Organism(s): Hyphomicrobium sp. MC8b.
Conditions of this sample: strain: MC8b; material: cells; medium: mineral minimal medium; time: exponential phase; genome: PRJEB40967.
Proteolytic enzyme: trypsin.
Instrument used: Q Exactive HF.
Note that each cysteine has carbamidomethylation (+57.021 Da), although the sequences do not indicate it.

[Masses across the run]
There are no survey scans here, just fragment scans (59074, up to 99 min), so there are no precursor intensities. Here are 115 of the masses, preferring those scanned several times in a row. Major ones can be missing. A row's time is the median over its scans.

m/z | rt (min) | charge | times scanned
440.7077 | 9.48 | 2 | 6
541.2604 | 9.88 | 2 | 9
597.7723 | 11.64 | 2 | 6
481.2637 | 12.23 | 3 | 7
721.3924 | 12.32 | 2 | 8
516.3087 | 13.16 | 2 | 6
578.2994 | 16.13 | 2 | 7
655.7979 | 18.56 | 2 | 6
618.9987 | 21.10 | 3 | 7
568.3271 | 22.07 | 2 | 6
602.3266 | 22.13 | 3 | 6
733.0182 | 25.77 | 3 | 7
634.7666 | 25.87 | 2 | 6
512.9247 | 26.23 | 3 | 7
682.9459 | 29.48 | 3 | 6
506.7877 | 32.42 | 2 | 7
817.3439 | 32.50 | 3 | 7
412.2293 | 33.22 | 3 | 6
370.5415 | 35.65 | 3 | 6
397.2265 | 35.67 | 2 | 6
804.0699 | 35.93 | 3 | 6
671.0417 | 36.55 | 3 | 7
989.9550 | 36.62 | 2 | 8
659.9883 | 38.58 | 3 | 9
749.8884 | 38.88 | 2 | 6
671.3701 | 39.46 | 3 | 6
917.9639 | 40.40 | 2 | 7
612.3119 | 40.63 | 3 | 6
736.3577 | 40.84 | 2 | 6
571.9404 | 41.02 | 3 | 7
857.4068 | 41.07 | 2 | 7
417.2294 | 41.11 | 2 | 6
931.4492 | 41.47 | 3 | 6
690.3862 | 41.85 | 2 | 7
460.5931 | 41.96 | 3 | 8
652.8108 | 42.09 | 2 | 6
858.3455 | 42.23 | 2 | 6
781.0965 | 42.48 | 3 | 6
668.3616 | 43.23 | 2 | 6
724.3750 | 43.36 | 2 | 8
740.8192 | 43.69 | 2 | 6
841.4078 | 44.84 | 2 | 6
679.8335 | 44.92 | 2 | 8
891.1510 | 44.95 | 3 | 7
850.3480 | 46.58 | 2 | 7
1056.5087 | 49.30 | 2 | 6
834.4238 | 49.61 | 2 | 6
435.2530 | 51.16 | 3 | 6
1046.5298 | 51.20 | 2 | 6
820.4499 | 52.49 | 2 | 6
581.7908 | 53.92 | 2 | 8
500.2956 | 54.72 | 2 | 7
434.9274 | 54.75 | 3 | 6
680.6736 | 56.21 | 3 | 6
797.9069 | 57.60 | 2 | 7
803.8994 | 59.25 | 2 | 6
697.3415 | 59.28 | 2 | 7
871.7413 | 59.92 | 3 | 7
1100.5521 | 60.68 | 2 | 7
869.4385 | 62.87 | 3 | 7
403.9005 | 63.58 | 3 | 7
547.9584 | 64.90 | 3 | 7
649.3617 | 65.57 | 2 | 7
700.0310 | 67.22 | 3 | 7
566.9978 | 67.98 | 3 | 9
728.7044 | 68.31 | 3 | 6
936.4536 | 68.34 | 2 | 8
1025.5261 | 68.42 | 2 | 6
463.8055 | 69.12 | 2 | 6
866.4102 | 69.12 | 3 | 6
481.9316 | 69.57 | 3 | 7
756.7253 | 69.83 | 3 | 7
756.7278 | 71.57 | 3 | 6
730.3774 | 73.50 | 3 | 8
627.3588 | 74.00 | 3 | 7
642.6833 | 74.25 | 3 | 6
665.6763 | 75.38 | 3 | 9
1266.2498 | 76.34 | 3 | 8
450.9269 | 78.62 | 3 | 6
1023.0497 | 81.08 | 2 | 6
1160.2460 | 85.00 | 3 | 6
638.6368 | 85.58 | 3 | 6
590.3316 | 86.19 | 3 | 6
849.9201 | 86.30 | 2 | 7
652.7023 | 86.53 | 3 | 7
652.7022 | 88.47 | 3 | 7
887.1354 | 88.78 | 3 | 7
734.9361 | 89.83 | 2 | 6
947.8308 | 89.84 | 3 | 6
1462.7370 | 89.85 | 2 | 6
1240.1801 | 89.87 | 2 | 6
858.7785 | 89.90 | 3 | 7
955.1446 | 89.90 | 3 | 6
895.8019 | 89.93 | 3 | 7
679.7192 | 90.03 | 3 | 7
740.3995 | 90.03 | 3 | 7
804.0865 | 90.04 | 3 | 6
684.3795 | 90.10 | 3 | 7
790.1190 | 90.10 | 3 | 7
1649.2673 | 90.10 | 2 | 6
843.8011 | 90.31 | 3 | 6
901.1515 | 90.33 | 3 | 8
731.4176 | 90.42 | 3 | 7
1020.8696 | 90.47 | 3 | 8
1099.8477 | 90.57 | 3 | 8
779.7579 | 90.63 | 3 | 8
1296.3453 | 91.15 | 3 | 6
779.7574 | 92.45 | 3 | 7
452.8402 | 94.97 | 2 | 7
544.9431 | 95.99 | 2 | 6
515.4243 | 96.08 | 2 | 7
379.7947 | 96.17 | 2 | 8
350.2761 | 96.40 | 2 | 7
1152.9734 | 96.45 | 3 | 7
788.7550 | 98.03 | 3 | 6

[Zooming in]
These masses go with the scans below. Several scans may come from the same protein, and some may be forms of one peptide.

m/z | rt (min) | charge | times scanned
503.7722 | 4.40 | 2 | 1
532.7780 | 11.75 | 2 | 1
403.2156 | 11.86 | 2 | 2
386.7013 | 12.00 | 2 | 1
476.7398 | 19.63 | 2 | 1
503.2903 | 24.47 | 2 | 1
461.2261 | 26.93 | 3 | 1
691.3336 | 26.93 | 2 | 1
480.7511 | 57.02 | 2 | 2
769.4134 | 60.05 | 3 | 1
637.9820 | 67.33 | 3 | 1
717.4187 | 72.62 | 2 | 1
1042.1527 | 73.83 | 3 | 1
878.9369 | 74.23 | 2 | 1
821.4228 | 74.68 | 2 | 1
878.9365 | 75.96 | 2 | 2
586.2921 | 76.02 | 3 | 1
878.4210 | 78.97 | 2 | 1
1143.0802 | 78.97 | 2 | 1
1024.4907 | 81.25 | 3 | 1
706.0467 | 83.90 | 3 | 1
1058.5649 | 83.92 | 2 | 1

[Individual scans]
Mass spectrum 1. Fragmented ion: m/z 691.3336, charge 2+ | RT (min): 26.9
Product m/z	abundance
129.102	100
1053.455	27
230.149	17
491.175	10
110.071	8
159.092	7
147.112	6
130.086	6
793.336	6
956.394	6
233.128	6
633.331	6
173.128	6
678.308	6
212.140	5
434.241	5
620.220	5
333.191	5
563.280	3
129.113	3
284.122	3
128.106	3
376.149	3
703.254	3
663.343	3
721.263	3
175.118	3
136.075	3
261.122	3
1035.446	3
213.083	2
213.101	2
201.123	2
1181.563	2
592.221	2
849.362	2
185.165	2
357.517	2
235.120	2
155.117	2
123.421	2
Ions assigned: 129.102 -> y1-H2O, 1053.455 -> y8, 491.175 -> int(PYDD), 159.092 -> Imm-W, 147.112 -> y1, 130.086 -> y1-NH3, 793.336 -> y6, 956.394 -> y7, 173.128 -> a2, 678.308 -> y5, 434.241 -> y3, 620.220 -> int(PYDDE), 333.191 -> y2, 563.280 -> y4, 376.149 -> int(PYD), 721.263 -> int(PYDDET), 136.075 -> Imm-Y, 1035.446 -> y8-H2O, 201.123 -> b2, 1181.563 -> y9
Candidates:
  VTKPYDDETWK (99%)

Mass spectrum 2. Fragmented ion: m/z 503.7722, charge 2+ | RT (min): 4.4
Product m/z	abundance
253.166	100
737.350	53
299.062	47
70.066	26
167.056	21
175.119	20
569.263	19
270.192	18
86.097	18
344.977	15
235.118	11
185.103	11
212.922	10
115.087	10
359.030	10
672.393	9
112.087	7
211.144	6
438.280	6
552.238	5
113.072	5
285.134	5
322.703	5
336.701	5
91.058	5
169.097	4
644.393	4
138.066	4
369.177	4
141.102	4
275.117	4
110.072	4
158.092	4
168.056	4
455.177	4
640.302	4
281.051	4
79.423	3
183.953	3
Ions assigned: 253.166 -> b2-NH3, 737.350 -> y6, 70.066 -> Imm-P, 175.119 -> y1, 569.263 -> y4, 270.192 -> b2, 86.097 -> Imm-L/I, 235.118 -> int(PH), 672.393 -> b6, 112.087 -> Imm-R-NH3, 438.280 -> b4, 552.238 -> y4-NH3, 285.134 -> y4^2, 336.701 -> b6^2, 169.097 -> int(PA), 644.393 -> a6, 369.177 -> y6^2, 141.102 -> int(PA-CO), 110.072 -> Imm-H, 158.092 -> y1-NH3, 455.177 -> y3-NH3, 640.302 -> y5
Candidates:
  LRPAPHCR (98%)

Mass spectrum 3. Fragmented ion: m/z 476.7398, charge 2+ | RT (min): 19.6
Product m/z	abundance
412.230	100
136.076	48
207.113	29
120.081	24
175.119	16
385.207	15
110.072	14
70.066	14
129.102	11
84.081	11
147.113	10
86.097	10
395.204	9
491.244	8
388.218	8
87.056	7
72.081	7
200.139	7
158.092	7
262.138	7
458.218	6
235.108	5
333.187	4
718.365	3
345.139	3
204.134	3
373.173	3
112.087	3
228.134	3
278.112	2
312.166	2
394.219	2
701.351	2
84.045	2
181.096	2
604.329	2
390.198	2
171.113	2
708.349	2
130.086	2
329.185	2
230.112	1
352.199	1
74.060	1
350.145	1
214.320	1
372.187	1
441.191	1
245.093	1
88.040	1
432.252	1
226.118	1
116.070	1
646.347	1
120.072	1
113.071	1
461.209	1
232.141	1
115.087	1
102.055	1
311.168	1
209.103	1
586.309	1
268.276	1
Ions assigned: 136.076 -> Imm-Y, 207.113 -> a2, 129.102 -> y1-H2O, 84.081 -> Imm-K-NH3, 147.113 -> y1, 86.097 -> Imm-L/I, 491.244 -> y4, 87.056 -> Imm-N, 262.138 -> y2, 235.108 -> b2, 718.365 -> y6, 345.139 -> int(TQD), 373.173 -> y3-NH3, 701.351 -> y6-NH3, 84.045 -> Imm-Q-NH3, 604.329 -> y5, 390.198 -> y3, 130.086 -> y1-NH3, 74.060 -> Imm-T, 372.187 -> y3-H2O, 88.040 -> Imm-D
Candidates:
  AYNITQDK (99%)

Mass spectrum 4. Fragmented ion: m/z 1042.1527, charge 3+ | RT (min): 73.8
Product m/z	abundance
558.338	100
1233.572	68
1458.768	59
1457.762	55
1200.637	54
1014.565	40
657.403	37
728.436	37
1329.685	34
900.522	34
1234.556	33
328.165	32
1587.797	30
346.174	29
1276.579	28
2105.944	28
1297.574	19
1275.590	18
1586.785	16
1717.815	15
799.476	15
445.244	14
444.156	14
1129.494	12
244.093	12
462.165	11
Ions assigned: 558.338 -> y5, 1200.637 -> y11, 1014.565 -> y10, 657.403 -> y6, 728.436 -> y7, 1329.685 -> y12, 900.522 -> y9, 328.165 -> int(PTF-H2O), 346.174 -> int(PTF), 1276.579 -> b13, 799.476 -> y8, 445.244 -> int(PTFV), 244.093 -> int(GGE)
Candidates:
  LSMGGEPTFVAADDMEAAEWNTAAVGPTKR at M+2 (90%)

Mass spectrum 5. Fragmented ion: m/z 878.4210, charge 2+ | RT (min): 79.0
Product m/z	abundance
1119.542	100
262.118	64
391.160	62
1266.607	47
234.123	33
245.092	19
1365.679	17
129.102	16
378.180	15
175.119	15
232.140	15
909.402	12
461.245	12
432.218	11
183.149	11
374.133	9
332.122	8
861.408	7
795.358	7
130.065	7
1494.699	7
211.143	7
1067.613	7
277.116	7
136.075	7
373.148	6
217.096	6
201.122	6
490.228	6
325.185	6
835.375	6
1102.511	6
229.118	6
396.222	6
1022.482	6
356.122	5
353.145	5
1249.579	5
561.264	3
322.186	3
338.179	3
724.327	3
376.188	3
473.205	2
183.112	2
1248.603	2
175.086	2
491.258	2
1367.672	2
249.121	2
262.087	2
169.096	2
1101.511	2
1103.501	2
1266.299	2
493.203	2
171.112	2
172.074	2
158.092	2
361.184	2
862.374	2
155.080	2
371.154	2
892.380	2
Ions assigned: 1119.542 -> y10, 262.118 -> b2, 391.160 -> b3, 1266.607 -> y11, 234.123 -> a2, 245.092 -> b2-NH3, 1365.679 -> y12, 175.119 -> y1, 232.140 -> y2, 909.402 -> y8, 432.218 -> y4, 183.149 -> int(PI-CO), 374.133 -> b3-NH3, 795.358 -> y7, 1494.699 -> y13, 211.143 -> int(PI), 277.116 -> int(FE), 136.075 -> Imm-Y, 373.148 -> b3-H2O, 201.122 -> int(EV-CO), 490.228 -> b4, 325.185 -> int(PIN), 1102.511 -> y10-NH3, 229.118 -> int(EV), 396.222 -> int(PINA), 1022.482 -> y9, 1249.579 -> y11-NH3, 561.264 -> y5, 724.327 -> y6, 376.188 -> int(FEV), 473.205 -> b4-NH3, 1248.603 -> y11-H2O, 249.121 -> int(FE-CO), 158.092 -> y1-NH3, 361.184 -> y3, 892.380 -> y8-NH3
Candidates:
  NFEVFPINAYEAEGR (99%)

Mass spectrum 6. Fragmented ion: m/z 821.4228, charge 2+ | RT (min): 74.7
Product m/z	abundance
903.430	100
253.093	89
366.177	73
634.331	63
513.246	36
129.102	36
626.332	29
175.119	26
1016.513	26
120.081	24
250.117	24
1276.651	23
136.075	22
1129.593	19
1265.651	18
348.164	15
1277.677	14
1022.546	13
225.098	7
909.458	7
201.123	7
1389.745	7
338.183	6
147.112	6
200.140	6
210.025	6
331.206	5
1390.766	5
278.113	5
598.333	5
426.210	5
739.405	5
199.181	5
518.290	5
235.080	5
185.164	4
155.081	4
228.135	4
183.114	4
Ions assigned: no assignments
Candidates: unknown

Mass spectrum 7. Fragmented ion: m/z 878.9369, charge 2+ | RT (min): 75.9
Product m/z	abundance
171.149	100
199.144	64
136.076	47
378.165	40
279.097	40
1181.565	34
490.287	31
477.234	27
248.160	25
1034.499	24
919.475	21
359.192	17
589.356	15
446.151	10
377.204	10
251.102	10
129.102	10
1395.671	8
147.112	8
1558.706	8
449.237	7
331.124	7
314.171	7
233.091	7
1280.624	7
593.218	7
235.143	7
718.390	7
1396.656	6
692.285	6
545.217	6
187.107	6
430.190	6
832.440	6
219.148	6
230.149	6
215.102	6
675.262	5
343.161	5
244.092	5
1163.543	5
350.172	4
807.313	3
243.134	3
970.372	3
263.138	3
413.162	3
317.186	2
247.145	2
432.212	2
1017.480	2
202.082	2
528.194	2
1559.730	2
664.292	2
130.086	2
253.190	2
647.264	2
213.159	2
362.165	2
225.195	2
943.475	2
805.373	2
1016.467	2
Ions assigned: 171.149 -> a2, 199.144 -> b2, 136.076 -> Imm-Y, 378.165 -> int(VYD), 279.097 -> int(YD), 1181.565 -> y10, 490.287 -> y4, 477.234 -> b4, 248.160 -> y2, 1034.499 -> y9, 919.475 -> y8, 359.192 -> y3-H2O, 589.356 -> y5, 446.151 -> int(DSNE), 377.204 -> y3, 251.102 -> int(YD-CO), 129.102 -> y1-H2O, 1395.671 -> y12, 147.112 -> y1, 449.237 -> a4, 331.124 -> int(SNE), 1280.624 -> y11, 235.143 -> int(VY-CO), 718.390 -> y6, 187.107 -> int(DV-CO), 430.190 -> int(SNEV), 832.440 -> y7, 219.148 -> int(VF-CO), 230.149 -> y2-H2O, 215.102 -> int(DV), 343.161 -> int(NEV), 244.092 -> int(NE), 243.134 -> int(LE), 263.138 -> int(VY), 247.145 -> int(VF), 1017.480 -> y9-NH3, 202.082 -> int(SN), 130.086 -> y1-NH3, 213.159 -> int(VL)
Candidates:
  VVYDVFDSNEVLETK (99%)

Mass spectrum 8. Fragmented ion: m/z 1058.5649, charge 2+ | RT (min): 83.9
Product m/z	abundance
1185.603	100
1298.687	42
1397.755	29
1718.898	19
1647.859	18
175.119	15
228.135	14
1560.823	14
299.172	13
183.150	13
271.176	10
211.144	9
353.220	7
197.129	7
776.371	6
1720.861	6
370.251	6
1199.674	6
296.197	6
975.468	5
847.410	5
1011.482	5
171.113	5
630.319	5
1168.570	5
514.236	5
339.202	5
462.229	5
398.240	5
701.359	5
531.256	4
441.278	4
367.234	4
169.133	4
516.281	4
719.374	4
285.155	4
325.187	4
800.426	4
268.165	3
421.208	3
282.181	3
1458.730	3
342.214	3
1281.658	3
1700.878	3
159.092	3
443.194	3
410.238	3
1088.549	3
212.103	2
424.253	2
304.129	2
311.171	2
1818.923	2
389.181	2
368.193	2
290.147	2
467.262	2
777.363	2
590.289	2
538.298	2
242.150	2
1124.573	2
Ions assigned: 1185.603 -> y10, 1298.687 -> y11, 1397.755 -> y12, 1718.898 -> y15, 1647.859 -> y14, 175.119 -> y1, 228.135 -> int(QV), 1560.823 -> y13, 299.172 -> b3, 183.150 -> int(LP-CO), 271.176 -> a3, 211.144 -> int(LP), 776.371 -> y6, 975.468 -> y8, 847.410 -> y7, 171.113 -> b2, 1168.570 -> y10-NH3, 339.202 -> int(PIQ), 462.229 -> y4, 398.240 -> b4, 701.359 -> b7-H2O, 719.374 -> b7, 285.155 -> int(GQV), 800.426 -> b8-H2O, 421.208 -> int(VASY), 1281.658 -> y11-NH3, 1700.878 -> y15-H2O, 159.092 -> Imm-W, 410.238 -> int(PIQA), 1088.549 -> y9, 290.147 -> y2, 590.289 -> y5, 538.298 -> b6-H2O, 242.150 -> int(IQ)
Candidates:
  LGQVASYVLPIQAWQTADR (99%)

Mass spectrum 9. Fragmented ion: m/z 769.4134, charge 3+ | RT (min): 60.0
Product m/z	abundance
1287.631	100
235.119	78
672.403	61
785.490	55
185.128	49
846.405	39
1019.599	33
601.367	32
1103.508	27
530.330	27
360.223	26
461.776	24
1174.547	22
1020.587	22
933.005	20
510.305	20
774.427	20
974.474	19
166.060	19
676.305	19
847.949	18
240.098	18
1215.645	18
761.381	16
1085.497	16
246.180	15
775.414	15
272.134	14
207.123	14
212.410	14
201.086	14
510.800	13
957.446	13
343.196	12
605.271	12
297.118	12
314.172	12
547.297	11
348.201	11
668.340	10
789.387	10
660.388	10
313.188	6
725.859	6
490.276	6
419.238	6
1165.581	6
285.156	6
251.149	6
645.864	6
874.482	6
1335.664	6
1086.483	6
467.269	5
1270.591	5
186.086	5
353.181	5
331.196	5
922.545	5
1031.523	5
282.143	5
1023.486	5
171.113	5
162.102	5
Ions assigned: no assignments
Candidates: no peptide assigned

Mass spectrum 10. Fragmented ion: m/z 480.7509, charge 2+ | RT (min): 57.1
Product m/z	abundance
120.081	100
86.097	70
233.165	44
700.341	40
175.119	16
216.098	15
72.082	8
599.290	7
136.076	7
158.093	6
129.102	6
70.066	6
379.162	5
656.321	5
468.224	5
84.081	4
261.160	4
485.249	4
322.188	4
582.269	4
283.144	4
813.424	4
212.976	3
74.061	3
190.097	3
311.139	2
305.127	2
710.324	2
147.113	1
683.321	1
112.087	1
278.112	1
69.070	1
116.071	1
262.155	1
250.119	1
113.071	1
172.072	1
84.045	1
Ions assigned: 120.081 -> Imm-F, 86.097 -> Imm-L/I, 233.165 -> a2, 700.341 -> y5, 175.119 -> y1, 216.098 -> int(TN), 599.290 -> y4, 136.076 -> Imm-Y, 158.093 -> y1-NH3, 379.162 -> int(TNY), 468.224 -> y3-NH3, 261.160 -> b2, 485.249 -> y3, 322.188 -> y2, 582.269 -> y4-NH3, 283.144 -> int(YF-CO), 813.424 -> y6, 74.061 -> Imm-T, 311.139 -> int(YF), 683.321 -> y5-NH3, 112.087 -> Imm-R-NH3, 278.112 -> int(NY), 250.119 -> int(NY-CO)
Candidates:
  FITNYFR (99%)

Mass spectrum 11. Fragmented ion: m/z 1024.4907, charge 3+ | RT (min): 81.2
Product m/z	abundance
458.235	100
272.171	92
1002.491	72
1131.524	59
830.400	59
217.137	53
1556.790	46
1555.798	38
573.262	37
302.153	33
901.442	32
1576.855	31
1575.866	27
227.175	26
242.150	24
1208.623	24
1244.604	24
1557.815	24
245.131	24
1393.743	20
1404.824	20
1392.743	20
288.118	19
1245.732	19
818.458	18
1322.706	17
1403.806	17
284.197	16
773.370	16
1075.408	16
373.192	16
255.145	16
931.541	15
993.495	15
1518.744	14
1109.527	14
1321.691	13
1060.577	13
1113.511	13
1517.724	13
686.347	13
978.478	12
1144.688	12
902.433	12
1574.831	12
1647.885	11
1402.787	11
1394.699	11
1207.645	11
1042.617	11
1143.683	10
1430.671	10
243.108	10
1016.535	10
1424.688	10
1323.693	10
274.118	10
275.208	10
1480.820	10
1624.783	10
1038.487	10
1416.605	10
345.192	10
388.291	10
Ions assigned: 217.137 -> a2, 245.131 -> b2, 1393.743 -> y12+i, 1392.743 -> y12, 818.458 -> y7, 931.541 -> y8, 1321.691 -> y11, 1060.577 -> y9, 1207.645 -> y10, 275.208 -> y2, 388.291 -> y3
Candidates:
  MLAALEDDDDVQN[+0.9840]VFANFEISDEVLKK at M+2 (70%)
  MLAALEDDDDVQ[+0.9840]NVFANFEISDEVLKK at M+2 (15%)
  MLAALEDDDDVQNVFANFEISDEVLKK at M+3 (5%)
The extra dalton could be deamidation or an isotope peak.

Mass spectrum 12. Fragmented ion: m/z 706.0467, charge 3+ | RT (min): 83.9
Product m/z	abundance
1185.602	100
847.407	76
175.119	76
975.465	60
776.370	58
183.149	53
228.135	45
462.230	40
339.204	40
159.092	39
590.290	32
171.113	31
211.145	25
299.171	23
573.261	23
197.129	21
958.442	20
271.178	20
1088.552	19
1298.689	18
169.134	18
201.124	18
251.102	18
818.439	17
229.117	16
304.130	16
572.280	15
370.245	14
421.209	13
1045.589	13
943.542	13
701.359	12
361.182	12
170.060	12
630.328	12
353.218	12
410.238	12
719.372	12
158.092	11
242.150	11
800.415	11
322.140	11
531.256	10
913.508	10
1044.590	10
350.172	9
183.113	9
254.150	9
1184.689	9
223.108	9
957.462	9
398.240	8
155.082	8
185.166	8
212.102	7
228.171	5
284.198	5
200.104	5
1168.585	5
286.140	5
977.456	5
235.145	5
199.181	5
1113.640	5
Same neutral mass as scan 8, at another charge and at about the same time. Shared peaks include scan 8's y4, y5, y6, y7, y8, y9, y10 and y11.
Ions assigned: 1185.602 -> y10, 847.407 -> y7, 175.119 -> y1, 975.465 -> y8, 776.370 -> y6, 183.149 -> int(LP-CO), 228.135 -> int(QV), 462.230 -> y4, 339.204 -> int(PIQ), 159.092 -> Imm-W, 590.290 -> y5, 171.113 -> b2, 211.145 -> int(LP), 299.171 -> b3, 573.261 -> y5-NH3, 958.442 -> y8-NH3, 271.178 -> a3, 1088.552 -> y9, 1298.689 -> y11, 251.102 -> int(SY), 818.439 -> b8, 304.130 -> int(ASY-H2O), 572.280 -> y5-H2O, 370.245 -> a4, 421.209 -> int(VASY), 701.359 -> b7-H2O, 361.182 -> y3, 410.238 -> int(PIQA), 719.372 -> b7, 158.092 -> y1-NH3, 242.150 -> int(IQ), 322.140 -> int(ASY), 913.508 -> b9-H2O, 350.172 -> int(SYV), 223.108 -> y4-NH3^2, 957.462 -> y8-H2O, 398.240 -> b4, 200.104 -> int(QA), 1168.585 -> y10-NH3
Candidates:
  LGQVASYVLPIQAWQTADR (99%)

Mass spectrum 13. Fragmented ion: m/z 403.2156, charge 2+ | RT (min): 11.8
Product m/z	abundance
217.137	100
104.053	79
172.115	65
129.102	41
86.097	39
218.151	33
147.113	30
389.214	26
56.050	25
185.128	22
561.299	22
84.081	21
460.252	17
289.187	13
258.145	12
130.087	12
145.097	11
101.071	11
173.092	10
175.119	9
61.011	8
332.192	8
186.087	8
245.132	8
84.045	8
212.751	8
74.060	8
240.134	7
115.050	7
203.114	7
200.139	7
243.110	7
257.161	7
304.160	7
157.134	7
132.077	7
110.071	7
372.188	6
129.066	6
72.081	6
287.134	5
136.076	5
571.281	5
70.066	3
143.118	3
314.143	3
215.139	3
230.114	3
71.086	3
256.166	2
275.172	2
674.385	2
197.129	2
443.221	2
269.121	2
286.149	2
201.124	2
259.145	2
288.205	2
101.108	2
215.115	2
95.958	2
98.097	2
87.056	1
Ions assigned: 217.137 -> a2, 104.053 -> Imm-M, 129.102 -> y1-H2O, 86.097 -> Imm-L/I, 147.113 -> y1, 389.214 -> y4, 561.299 -> y6, 84.081 -> Imm-K-NH3, 460.252 -> y5, 258.145 -> y2-NH3, 130.087 -> y1-NH3, 145.097 -> int(TA-CO), 101.071 -> Imm-Q, 173.092 -> int(TA), 332.192 -> y3, 186.087 -> int(GQ), 245.132 -> b2, 84.045 -> Imm-Q-NH3, 74.060 -> Imm-T, 115.050 -> int(GG), 243.110 -> int(GGQ), 257.161 -> y2-H2O, 372.188 -> y4-NH3, 129.066 -> int(AG), 287.134 -> int(TAGG), 314.143 -> int(AGGQ), 215.139 -> int(LT), 230.114 -> int(TAG), 275.172 -> y2, 674.385 -> y7, 197.129 -> int(LT-H2O), 443.221 -> y5-NH3, 101.108 -> Imm-K, 87.056 -> int(GG-CO)
Candidates:
  MLTAGGQK (99%)

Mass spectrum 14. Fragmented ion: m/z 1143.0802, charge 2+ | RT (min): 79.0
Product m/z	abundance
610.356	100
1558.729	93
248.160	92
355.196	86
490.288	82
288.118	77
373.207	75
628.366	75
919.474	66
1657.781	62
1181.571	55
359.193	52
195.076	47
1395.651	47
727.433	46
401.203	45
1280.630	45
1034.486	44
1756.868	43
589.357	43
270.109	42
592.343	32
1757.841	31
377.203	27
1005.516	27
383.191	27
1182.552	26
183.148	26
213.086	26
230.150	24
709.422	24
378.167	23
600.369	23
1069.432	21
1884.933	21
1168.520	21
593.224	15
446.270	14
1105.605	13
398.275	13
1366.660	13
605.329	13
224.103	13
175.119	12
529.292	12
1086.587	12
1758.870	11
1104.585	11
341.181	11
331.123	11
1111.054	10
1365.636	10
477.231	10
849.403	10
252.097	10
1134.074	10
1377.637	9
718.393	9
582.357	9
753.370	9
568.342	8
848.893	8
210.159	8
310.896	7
Relative to scan 7, this peptide measures about 528.29 Da heavier. Shared peaks include that scan's y4, y5, y6, y8, y9, y10, y11 and y12. Shifted by that mass: scan 7's b2 to 727.433 (b7 here), b4 to 1005.516 (b9 here).
Ions assigned: 610.356 -> b6-H2O, 1558.729 -> y13, 248.160 -> y2, 490.288 -> y4, 288.118 -> b3, 373.207 -> a4, 628.366 -> b6, 919.474 -> y8, 1657.781 -> y14, 1181.571 -> y10, 359.193 -> y3-H2O, 1395.651 -> y12, 727.433 -> b7, 401.203 -> b4, 1280.630 -> y11, 1034.486 -> y9, 1756.868 -> y15, 589.357 -> y5, 270.109 -> b3-H2O, 377.203 -> y3, 1005.516 -> b9, 383.191 -> b4-H2O, 213.086 -> b2-H2O, 230.150 -> y2-H2O, 709.422 -> b7-H2O, 378.167 -> int(VYD), 600.369 -> a6, 1884.933 -> y16, 398.275 -> int(GIKV), 529.292 -> b5, 1086.587 -> b10-H2O, 1104.585 -> b10, 331.123 -> int(SNE), 477.231 -> int(VVYD), 1134.074 -> parent-H2O^2, 1377.637 -> y12-H2O, 718.393 -> y6, 848.893 -> b15^2
Candidates:
  ETGIKVVYDVFDSNEVLETK (99%)

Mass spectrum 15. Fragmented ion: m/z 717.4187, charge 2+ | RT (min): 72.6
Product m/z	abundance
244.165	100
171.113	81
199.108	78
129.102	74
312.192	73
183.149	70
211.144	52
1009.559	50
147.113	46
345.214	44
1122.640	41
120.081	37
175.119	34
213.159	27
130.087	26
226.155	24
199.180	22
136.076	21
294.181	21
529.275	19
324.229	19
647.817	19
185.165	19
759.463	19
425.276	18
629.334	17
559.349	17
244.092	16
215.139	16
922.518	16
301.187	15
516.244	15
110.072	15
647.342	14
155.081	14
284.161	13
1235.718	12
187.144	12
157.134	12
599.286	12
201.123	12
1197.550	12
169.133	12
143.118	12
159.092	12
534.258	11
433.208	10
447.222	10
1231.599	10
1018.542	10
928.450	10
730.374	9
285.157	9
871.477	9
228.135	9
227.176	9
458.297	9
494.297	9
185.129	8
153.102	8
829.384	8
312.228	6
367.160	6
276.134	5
Ions assigned: 244.165 -> y2, 171.113 -> a2, 199.108 -> b2, 129.102 -> y1-H2O, 312.192 -> b3, 183.149 -> int(PI-CO), 211.144 -> int(PI), 1009.559 -> y9, 147.113 -> y1, 345.214 -> y3, 1122.640 -> y10, 130.087 -> y1-NH3, 226.155 -> y2-H2O, 199.180 -> int(IL-CO), 136.076 -> Imm-Y, 294.181 -> b3-H2O, 324.229 -> int(PIL), 759.463 -> y7, 425.276 -> b4, 559.349 -> y5, 215.139 -> int(LT), 922.518 -> y8, 1235.718 -> y11, 187.144 -> int(LT-CO), 201.123 -> int(LS), 227.176 -> int(IL), 458.297 -> y4, 494.297 -> b5-H2O
Candidates:
  TPILSYSLTITPK (99%)

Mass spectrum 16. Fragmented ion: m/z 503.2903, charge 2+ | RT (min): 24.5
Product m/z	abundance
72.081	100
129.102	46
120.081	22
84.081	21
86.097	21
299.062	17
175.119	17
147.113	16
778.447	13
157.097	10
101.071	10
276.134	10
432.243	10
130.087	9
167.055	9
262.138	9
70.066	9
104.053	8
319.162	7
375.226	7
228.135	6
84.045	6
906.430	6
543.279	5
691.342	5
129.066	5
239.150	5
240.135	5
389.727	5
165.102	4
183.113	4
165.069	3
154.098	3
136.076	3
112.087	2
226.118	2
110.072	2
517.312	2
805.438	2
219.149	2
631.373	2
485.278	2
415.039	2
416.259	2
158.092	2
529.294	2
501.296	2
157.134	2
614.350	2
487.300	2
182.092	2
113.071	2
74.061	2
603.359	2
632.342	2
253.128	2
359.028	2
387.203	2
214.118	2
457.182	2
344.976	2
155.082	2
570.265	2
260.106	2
Ions assigned: 72.081 -> Imm-V, 129.102 -> y1-H2O, 120.081 -> Imm-F, 84.081 -> Imm-K-NH3, 86.097 -> Imm-L/I, 147.113 -> y1, 778.447 -> y6, 157.097 -> int(GV), 101.071 -> a2, 276.134 -> int(FQ), 130.087 -> y1-NH3, 262.138 -> y2, 375.226 -> y3, 228.135 -> b3, 84.045 -> Imm-Q-NH3, 129.066 -> b2, 389.727 -> y6^2, 517.312 -> int(FQKL), 631.373 -> y5, 614.350 -> y5-NH3
Candidates:
  AGVFQKLDK (98%)

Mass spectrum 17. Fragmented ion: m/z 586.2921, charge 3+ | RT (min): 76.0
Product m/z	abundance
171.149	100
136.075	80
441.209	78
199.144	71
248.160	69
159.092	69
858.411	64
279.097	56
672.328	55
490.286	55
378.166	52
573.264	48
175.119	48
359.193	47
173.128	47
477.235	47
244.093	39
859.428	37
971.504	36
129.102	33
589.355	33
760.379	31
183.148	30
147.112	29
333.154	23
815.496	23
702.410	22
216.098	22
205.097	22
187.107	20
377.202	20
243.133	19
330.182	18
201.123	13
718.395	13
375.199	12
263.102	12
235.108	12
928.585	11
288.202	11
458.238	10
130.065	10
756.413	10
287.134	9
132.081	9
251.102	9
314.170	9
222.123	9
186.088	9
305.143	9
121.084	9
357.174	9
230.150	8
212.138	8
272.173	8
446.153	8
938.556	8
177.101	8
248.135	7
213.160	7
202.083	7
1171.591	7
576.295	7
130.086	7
The same neutral mass as scan 7, in a different charge state and at about the same time. Shared peaks include that scan's b2, b4, y1, y2, y3, y4, y5 and y6.
Ions assigned: 171.149 -> a2, 136.075 -> Imm-Y, 199.144 -> b2, 248.160 -> y2, 490.286 -> y4, 378.166 -> int(VYD), 359.193 -> y3-H2O, 477.235 -> b4, 129.102 -> y1-H2O, 589.355 -> y5, 147.112 -> y1, 377.202 -> y3, 718.395 -> y6, 230.150 -> y2-H2O, 446.153 -> int(DSNE), 130.086 -> y1-NH3
Candidates:
  VVYDVFDSNEVLETK (99%)

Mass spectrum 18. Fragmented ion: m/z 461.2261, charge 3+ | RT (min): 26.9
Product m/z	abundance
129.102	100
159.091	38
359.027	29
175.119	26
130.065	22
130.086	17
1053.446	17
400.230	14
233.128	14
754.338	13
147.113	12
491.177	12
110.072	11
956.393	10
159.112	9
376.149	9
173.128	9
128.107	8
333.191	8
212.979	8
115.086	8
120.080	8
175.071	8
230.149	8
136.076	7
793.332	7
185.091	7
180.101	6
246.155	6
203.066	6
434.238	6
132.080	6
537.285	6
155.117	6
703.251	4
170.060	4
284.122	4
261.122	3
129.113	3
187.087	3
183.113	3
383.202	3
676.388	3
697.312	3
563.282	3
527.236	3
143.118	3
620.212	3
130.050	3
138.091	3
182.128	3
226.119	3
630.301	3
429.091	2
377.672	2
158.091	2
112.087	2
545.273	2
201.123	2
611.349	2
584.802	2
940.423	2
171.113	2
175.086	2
The same neutral mass as scan 1, at another charge and at about the same time. Recurring here: scan 1's b2, y1, y2, y3, y4, y6, y7 and y8.
Ions assigned: 129.102 -> y1-H2O, 159.091 -> Imm-W, 130.086 -> y1-NH3, 1053.446 -> y8, 147.113 -> y1, 491.177 -> int(PYDD), 956.393 -> y7, 376.149 -> int(PYD), 173.128 -> a2, 333.191 -> y2, 136.076 -> Imm-Y, 793.332 -> y6, 434.238 -> y3, 183.113 -> b2-H2O, 563.282 -> y4, 527.236 -> y8^2, 545.273 -> y4-H2O, 201.123 -> b2
Candidates:
  VTKPYDDETWK (99%)

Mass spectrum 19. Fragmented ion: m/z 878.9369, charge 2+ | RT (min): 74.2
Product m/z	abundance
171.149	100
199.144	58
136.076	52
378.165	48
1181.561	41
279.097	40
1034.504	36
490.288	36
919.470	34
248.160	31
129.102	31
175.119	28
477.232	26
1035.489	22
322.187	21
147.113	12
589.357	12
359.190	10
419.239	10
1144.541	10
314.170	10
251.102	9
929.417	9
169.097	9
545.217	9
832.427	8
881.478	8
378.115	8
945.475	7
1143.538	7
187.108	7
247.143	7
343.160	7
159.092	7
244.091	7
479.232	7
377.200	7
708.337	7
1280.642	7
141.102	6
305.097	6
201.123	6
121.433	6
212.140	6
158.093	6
The same precursor as scan 7, but 2 min earlier. Shared peaks include scan 7's y3, y4, y5, y7, y8, y9, y10 and y11.
Ions assigned: 171.149 -> a2, 199.144 -> b2, 136.076 -> Imm-Y, 378.165 -> int(VYD), 1181.561 -> y10, 279.097 -> int(YD), 1034.504 -> y9, 490.288 -> y4, 919.470 -> y8, 248.160 -> y2, 129.102 -> y1-H2O, 477.232 -> b4, 147.113 -> y1, 589.357 -> y5, 359.190 -> y3-H2O, 251.102 -> int(YD-CO), 832.427 -> y7, 247.143 -> int(VF), 343.160 -> int(NEV), 244.091 -> int(NE), 377.200 -> y3, 1280.642 -> y11
Candidates:
  VVYDVFDSNEVLETK (99%)

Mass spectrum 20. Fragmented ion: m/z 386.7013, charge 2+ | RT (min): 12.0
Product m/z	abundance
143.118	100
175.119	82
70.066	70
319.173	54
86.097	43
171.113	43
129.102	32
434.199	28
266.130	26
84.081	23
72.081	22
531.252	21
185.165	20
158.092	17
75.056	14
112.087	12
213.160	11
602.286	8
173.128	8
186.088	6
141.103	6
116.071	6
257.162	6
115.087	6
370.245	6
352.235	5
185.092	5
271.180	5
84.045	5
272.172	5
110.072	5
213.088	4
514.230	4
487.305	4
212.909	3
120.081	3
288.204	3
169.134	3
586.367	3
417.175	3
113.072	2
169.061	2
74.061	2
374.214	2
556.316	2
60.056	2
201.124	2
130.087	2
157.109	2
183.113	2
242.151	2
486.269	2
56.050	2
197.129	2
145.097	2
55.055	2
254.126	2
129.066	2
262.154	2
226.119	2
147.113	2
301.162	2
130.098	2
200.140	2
Ions assigned: 143.118 -> a2, 175.119 -> y1, 70.066 -> Imm-P, 319.173 -> y3, 86.097 -> Imm-L/I, 171.113 -> b2, 434.199 -> y4, 266.130 -> y5^2, 531.252 -> y5, 158.092 -> y1-NH3, 112.087 -> Imm-R-NH3, 602.286 -> y6, 185.092 -> int(PD-CO), 213.088 -> int(PD), 514.230 -> y5-NH3, 417.175 -> y4-NH3, 157.109 -> y1-H2O, 242.151 -> b3, 262.154 -> y2, 301.162 -> y3-H2O
Candidates:
  GIAPDGSR (99%)

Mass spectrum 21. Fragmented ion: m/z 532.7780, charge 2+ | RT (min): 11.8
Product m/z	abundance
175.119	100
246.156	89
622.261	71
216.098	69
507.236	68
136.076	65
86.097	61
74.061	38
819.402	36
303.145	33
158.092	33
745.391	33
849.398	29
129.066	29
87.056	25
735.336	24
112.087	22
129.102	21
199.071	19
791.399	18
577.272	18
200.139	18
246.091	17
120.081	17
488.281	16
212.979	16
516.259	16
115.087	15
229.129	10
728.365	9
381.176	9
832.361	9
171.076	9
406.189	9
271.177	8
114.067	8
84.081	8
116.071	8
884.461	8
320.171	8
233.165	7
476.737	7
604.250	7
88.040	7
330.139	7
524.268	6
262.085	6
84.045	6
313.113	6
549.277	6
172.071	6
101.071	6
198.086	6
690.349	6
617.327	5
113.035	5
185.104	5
Ions assigned: 175.119 -> y1, 246.156 -> y2, 136.076 -> Imm-Y, 86.097 -> Imm-L/I, 819.402 -> b6, 303.145 -> b2-NH3, 158.092 -> y1-NH3, 745.391 -> y6, 112.087 -> Imm-R-NH3, 791.399 -> a6, 577.272 -> b4, 488.281 -> y4, 229.129 -> y2-NH3, 728.365 -> y6-NH3, 884.461 -> y7-NH3, 320.171 -> b2, 524.268 -> parent-NH3^2, 84.045 -> Imm-E-H2O, 549.277 -> a4, 101.071 -> Imm-Q, 690.349 -> b5, 617.327 -> y5
Candidates:
  YRQELEAR (99%)

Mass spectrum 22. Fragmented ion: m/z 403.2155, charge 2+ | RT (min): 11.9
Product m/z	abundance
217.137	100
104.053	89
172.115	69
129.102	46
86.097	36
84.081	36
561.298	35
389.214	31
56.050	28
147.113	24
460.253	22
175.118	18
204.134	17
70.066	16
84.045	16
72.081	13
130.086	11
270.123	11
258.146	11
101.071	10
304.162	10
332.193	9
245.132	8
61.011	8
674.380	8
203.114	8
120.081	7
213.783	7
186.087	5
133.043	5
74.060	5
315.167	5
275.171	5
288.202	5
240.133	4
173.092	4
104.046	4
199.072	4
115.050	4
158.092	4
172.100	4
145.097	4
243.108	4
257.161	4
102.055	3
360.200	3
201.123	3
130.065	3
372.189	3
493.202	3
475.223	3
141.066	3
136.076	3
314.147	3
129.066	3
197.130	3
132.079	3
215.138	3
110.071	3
The same precursor as scan 13 and at about the same time. Shared peaks include scan 13's b2, y1, y2, y3, y4, y5, y6 and y7.
Ions assigned: 217.137 -> a2, 104.053 -> Imm-M, 129.102 -> y1-H2O, 86.097 -> Imm-L/I, 84.081 -> Imm-K-NH3, 561.298 -> y6, 389.214 -> y4, 147.113 -> y1, 460.253 -> y5, 84.045 -> Imm-Q-NH3, 130.086 -> y1-NH3, 258.146 -> y2-NH3, 101.071 -> Imm-Q, 332.193 -> y3, 245.132 -> b2, 674.380 -> y7, 186.087 -> int(GQ), 74.060 -> Imm-T, 315.167 -> y3-NH3, 275.171 -> y2, 173.092 -> int(TA), 115.050 -> int(GG), 158.092 -> int(GQ-CO), 145.097 -> int(TA-CO), 243.108 -> int(GGQ), 257.161 -> y2-H2O, 372.189 -> y4-NH3, 314.147 -> int(AGGQ), 129.066 -> int(AG), 197.130 -> int(LT-H2O), 215.138 -> int(LT)
Candidates:
  MLTAGGQK (99%)

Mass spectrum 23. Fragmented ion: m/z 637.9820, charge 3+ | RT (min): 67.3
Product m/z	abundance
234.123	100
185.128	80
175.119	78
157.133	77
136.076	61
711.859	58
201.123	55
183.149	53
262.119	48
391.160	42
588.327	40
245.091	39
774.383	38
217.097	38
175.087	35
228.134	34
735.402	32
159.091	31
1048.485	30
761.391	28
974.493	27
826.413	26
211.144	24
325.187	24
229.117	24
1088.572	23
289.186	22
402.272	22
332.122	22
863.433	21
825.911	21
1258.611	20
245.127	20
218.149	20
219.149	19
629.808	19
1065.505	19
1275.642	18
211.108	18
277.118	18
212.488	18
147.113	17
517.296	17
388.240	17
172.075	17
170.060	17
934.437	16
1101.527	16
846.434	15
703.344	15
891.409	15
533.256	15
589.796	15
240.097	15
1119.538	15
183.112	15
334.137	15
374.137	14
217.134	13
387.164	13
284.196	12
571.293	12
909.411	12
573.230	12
Against scan 5, the neutral mass is about 156.10 Da heavier. Recurring here: scan 5's b2, b3 and y1. Shifted by that mass: scan 5's y2 to 388.240 (y3 here), y8 to 1065.505 (y9 here), y10 to 1275.642 (y11 here).
Ions assigned: 234.123 -> a2, 175.119 -> y1, 136.076 -> Imm-Y, 711.859 -> y12^2, 201.123 -> int(EV-CO), 183.149 -> int(PI-CO), 262.119 -> b2, 391.160 -> b3, 245.091 -> b2-NH3, 228.134 -> int(IN), 1048.485 -> y9-NH3, 761.391 -> y13^2, 826.413 -> y14^2+i, 211.144 -> int(PI), 325.187 -> int(PIN), 229.117 -> int(EV), 825.911 -> y14^2, 1258.611 -> y11-NH3, 245.127 -> int(FP), 629.808 -> y11-NH3^2, 1065.505 -> y9, 1275.642 -> y11, 211.108 -> int(EV-H2O), 277.118 -> int(FE), 388.240 -> y3, 934.437 -> y8-NH3, 703.344 -> y12-NH3^2, 533.256 -> y9^2, 589.796 -> y10^2, 374.137 -> b3-NH3, 217.134 -> int(FP-CO), 571.293 -> y5-NH3
Candidates:
  NFEVFPINAYEAEGRR (99%)

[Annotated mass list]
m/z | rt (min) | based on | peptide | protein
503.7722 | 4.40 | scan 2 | LRPAPHCR | Uncharacterized conserved protein, DUF2126 family (A0A1I7NS88)
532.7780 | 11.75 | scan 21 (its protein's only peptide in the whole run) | YRQELEAR | Chloride channel protein (N0B2A5) (rests on one peptide)
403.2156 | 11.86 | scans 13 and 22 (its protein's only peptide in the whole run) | MLTAGGQK | rpmH (rests on one peptide)
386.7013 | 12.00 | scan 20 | GIAPDGSR | Cytochrome c, mono-and diheme variants (A0A1I7N1W1)
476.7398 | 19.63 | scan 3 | AYNITQDK | Cytochrome c, mono-and diheme variants (A0A1I7N1W1)
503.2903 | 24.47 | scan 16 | AGVFQKLDK | Putrescine-binding periplasmic protein (A0A1I7NW60)
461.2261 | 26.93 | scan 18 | VTKPYDDETWK | Uncharacterized conserved protein, DUF2126 family (A0A1I7NS88)
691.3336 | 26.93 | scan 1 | VTKPYDDETWK | Uncharacterized conserved protein, DUF2126 family (A0A1I7NS88)
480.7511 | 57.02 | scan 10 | FITNYFR | -
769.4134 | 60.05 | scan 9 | unknown | -
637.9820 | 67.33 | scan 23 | NFEVFPINAYEAEGRR | Uncharacterized conserved protein, DUF2126 family (A0A1I7NS88)
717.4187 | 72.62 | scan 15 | TPILSYSLTITPK | Uncharacterized conserved protein, DUF2126 family (A0A1I7NS88)
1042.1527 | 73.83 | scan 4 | LSMGGEPTFVAADDMEAAEWNTAAVGPTKR at M+2 | Uncharacterized conserved protein, DUF2126 family (A0A1I7NS88)
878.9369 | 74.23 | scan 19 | VVYDVFDSNEVLETK | Putrescine-binding periplasmic protein (A0A1I7NW60)
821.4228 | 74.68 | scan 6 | unknown | -
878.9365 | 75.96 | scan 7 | VVYDVFDSNEVLETK | Putrescine-binding periplasmic protein (A0A1I7NW60)
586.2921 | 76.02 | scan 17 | VVYDVFDSNEVLETK | Putrescine-binding periplasmic protein (A0A1I7NW60)
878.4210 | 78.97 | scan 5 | NFEVFPINAYEAEGR | Uncharacterized conserved protein, DUF2126 family (A0A1I7NS88)
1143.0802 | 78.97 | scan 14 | ETGIKVVYDVFDSNEVLETK | Putrescine-binding periplasmic protein (A0A1I7NW60)
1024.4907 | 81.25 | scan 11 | MLAALEDDDDVQN[+0.9840]VFANFEISDEVLKK at M+2 (uncertain) | -
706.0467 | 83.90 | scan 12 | LGQVASYVLPIQAWQTADR | Uncharacterized conserved protein, DUF2126 family (A0A1I7NS88)
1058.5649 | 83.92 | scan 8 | LGQVASYVLPIQAWQTADR | Uncharacterized conserved protein, DUF2126 family (A0A1I7NS88)

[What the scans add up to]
- Scans 1, 2, 4, 5, 8, 12, 15, 18 and 23: 7 peptides of Uncharacterized conserved protein, DUF2126 family (SAMN04488557_3179, A0A1I7NS88, Hyphomicrobium facile). These scans cover residues 28-48, 297-307, 327-356, 489-507 and 1049-1064 of its 1100 residues.
- Scans 3 and 20: 2 peptides of Cytochrome c, mono-and diheme variants (SAMN04488557_1032, A0A1I7N1W1, Hyphomicrobium facile). These scans cover residues 124-131 and 246-253 of its 444 residues.
- Scans 7, 14, 16, 17 and 19: 3 peptides of Putrescine-binding periplasmic protein (SAMN04488557_3933, A0A1I7NW60, Hyphomicrobium facile). These scans cover residues 53-72 and 96-104 of its 369 residues.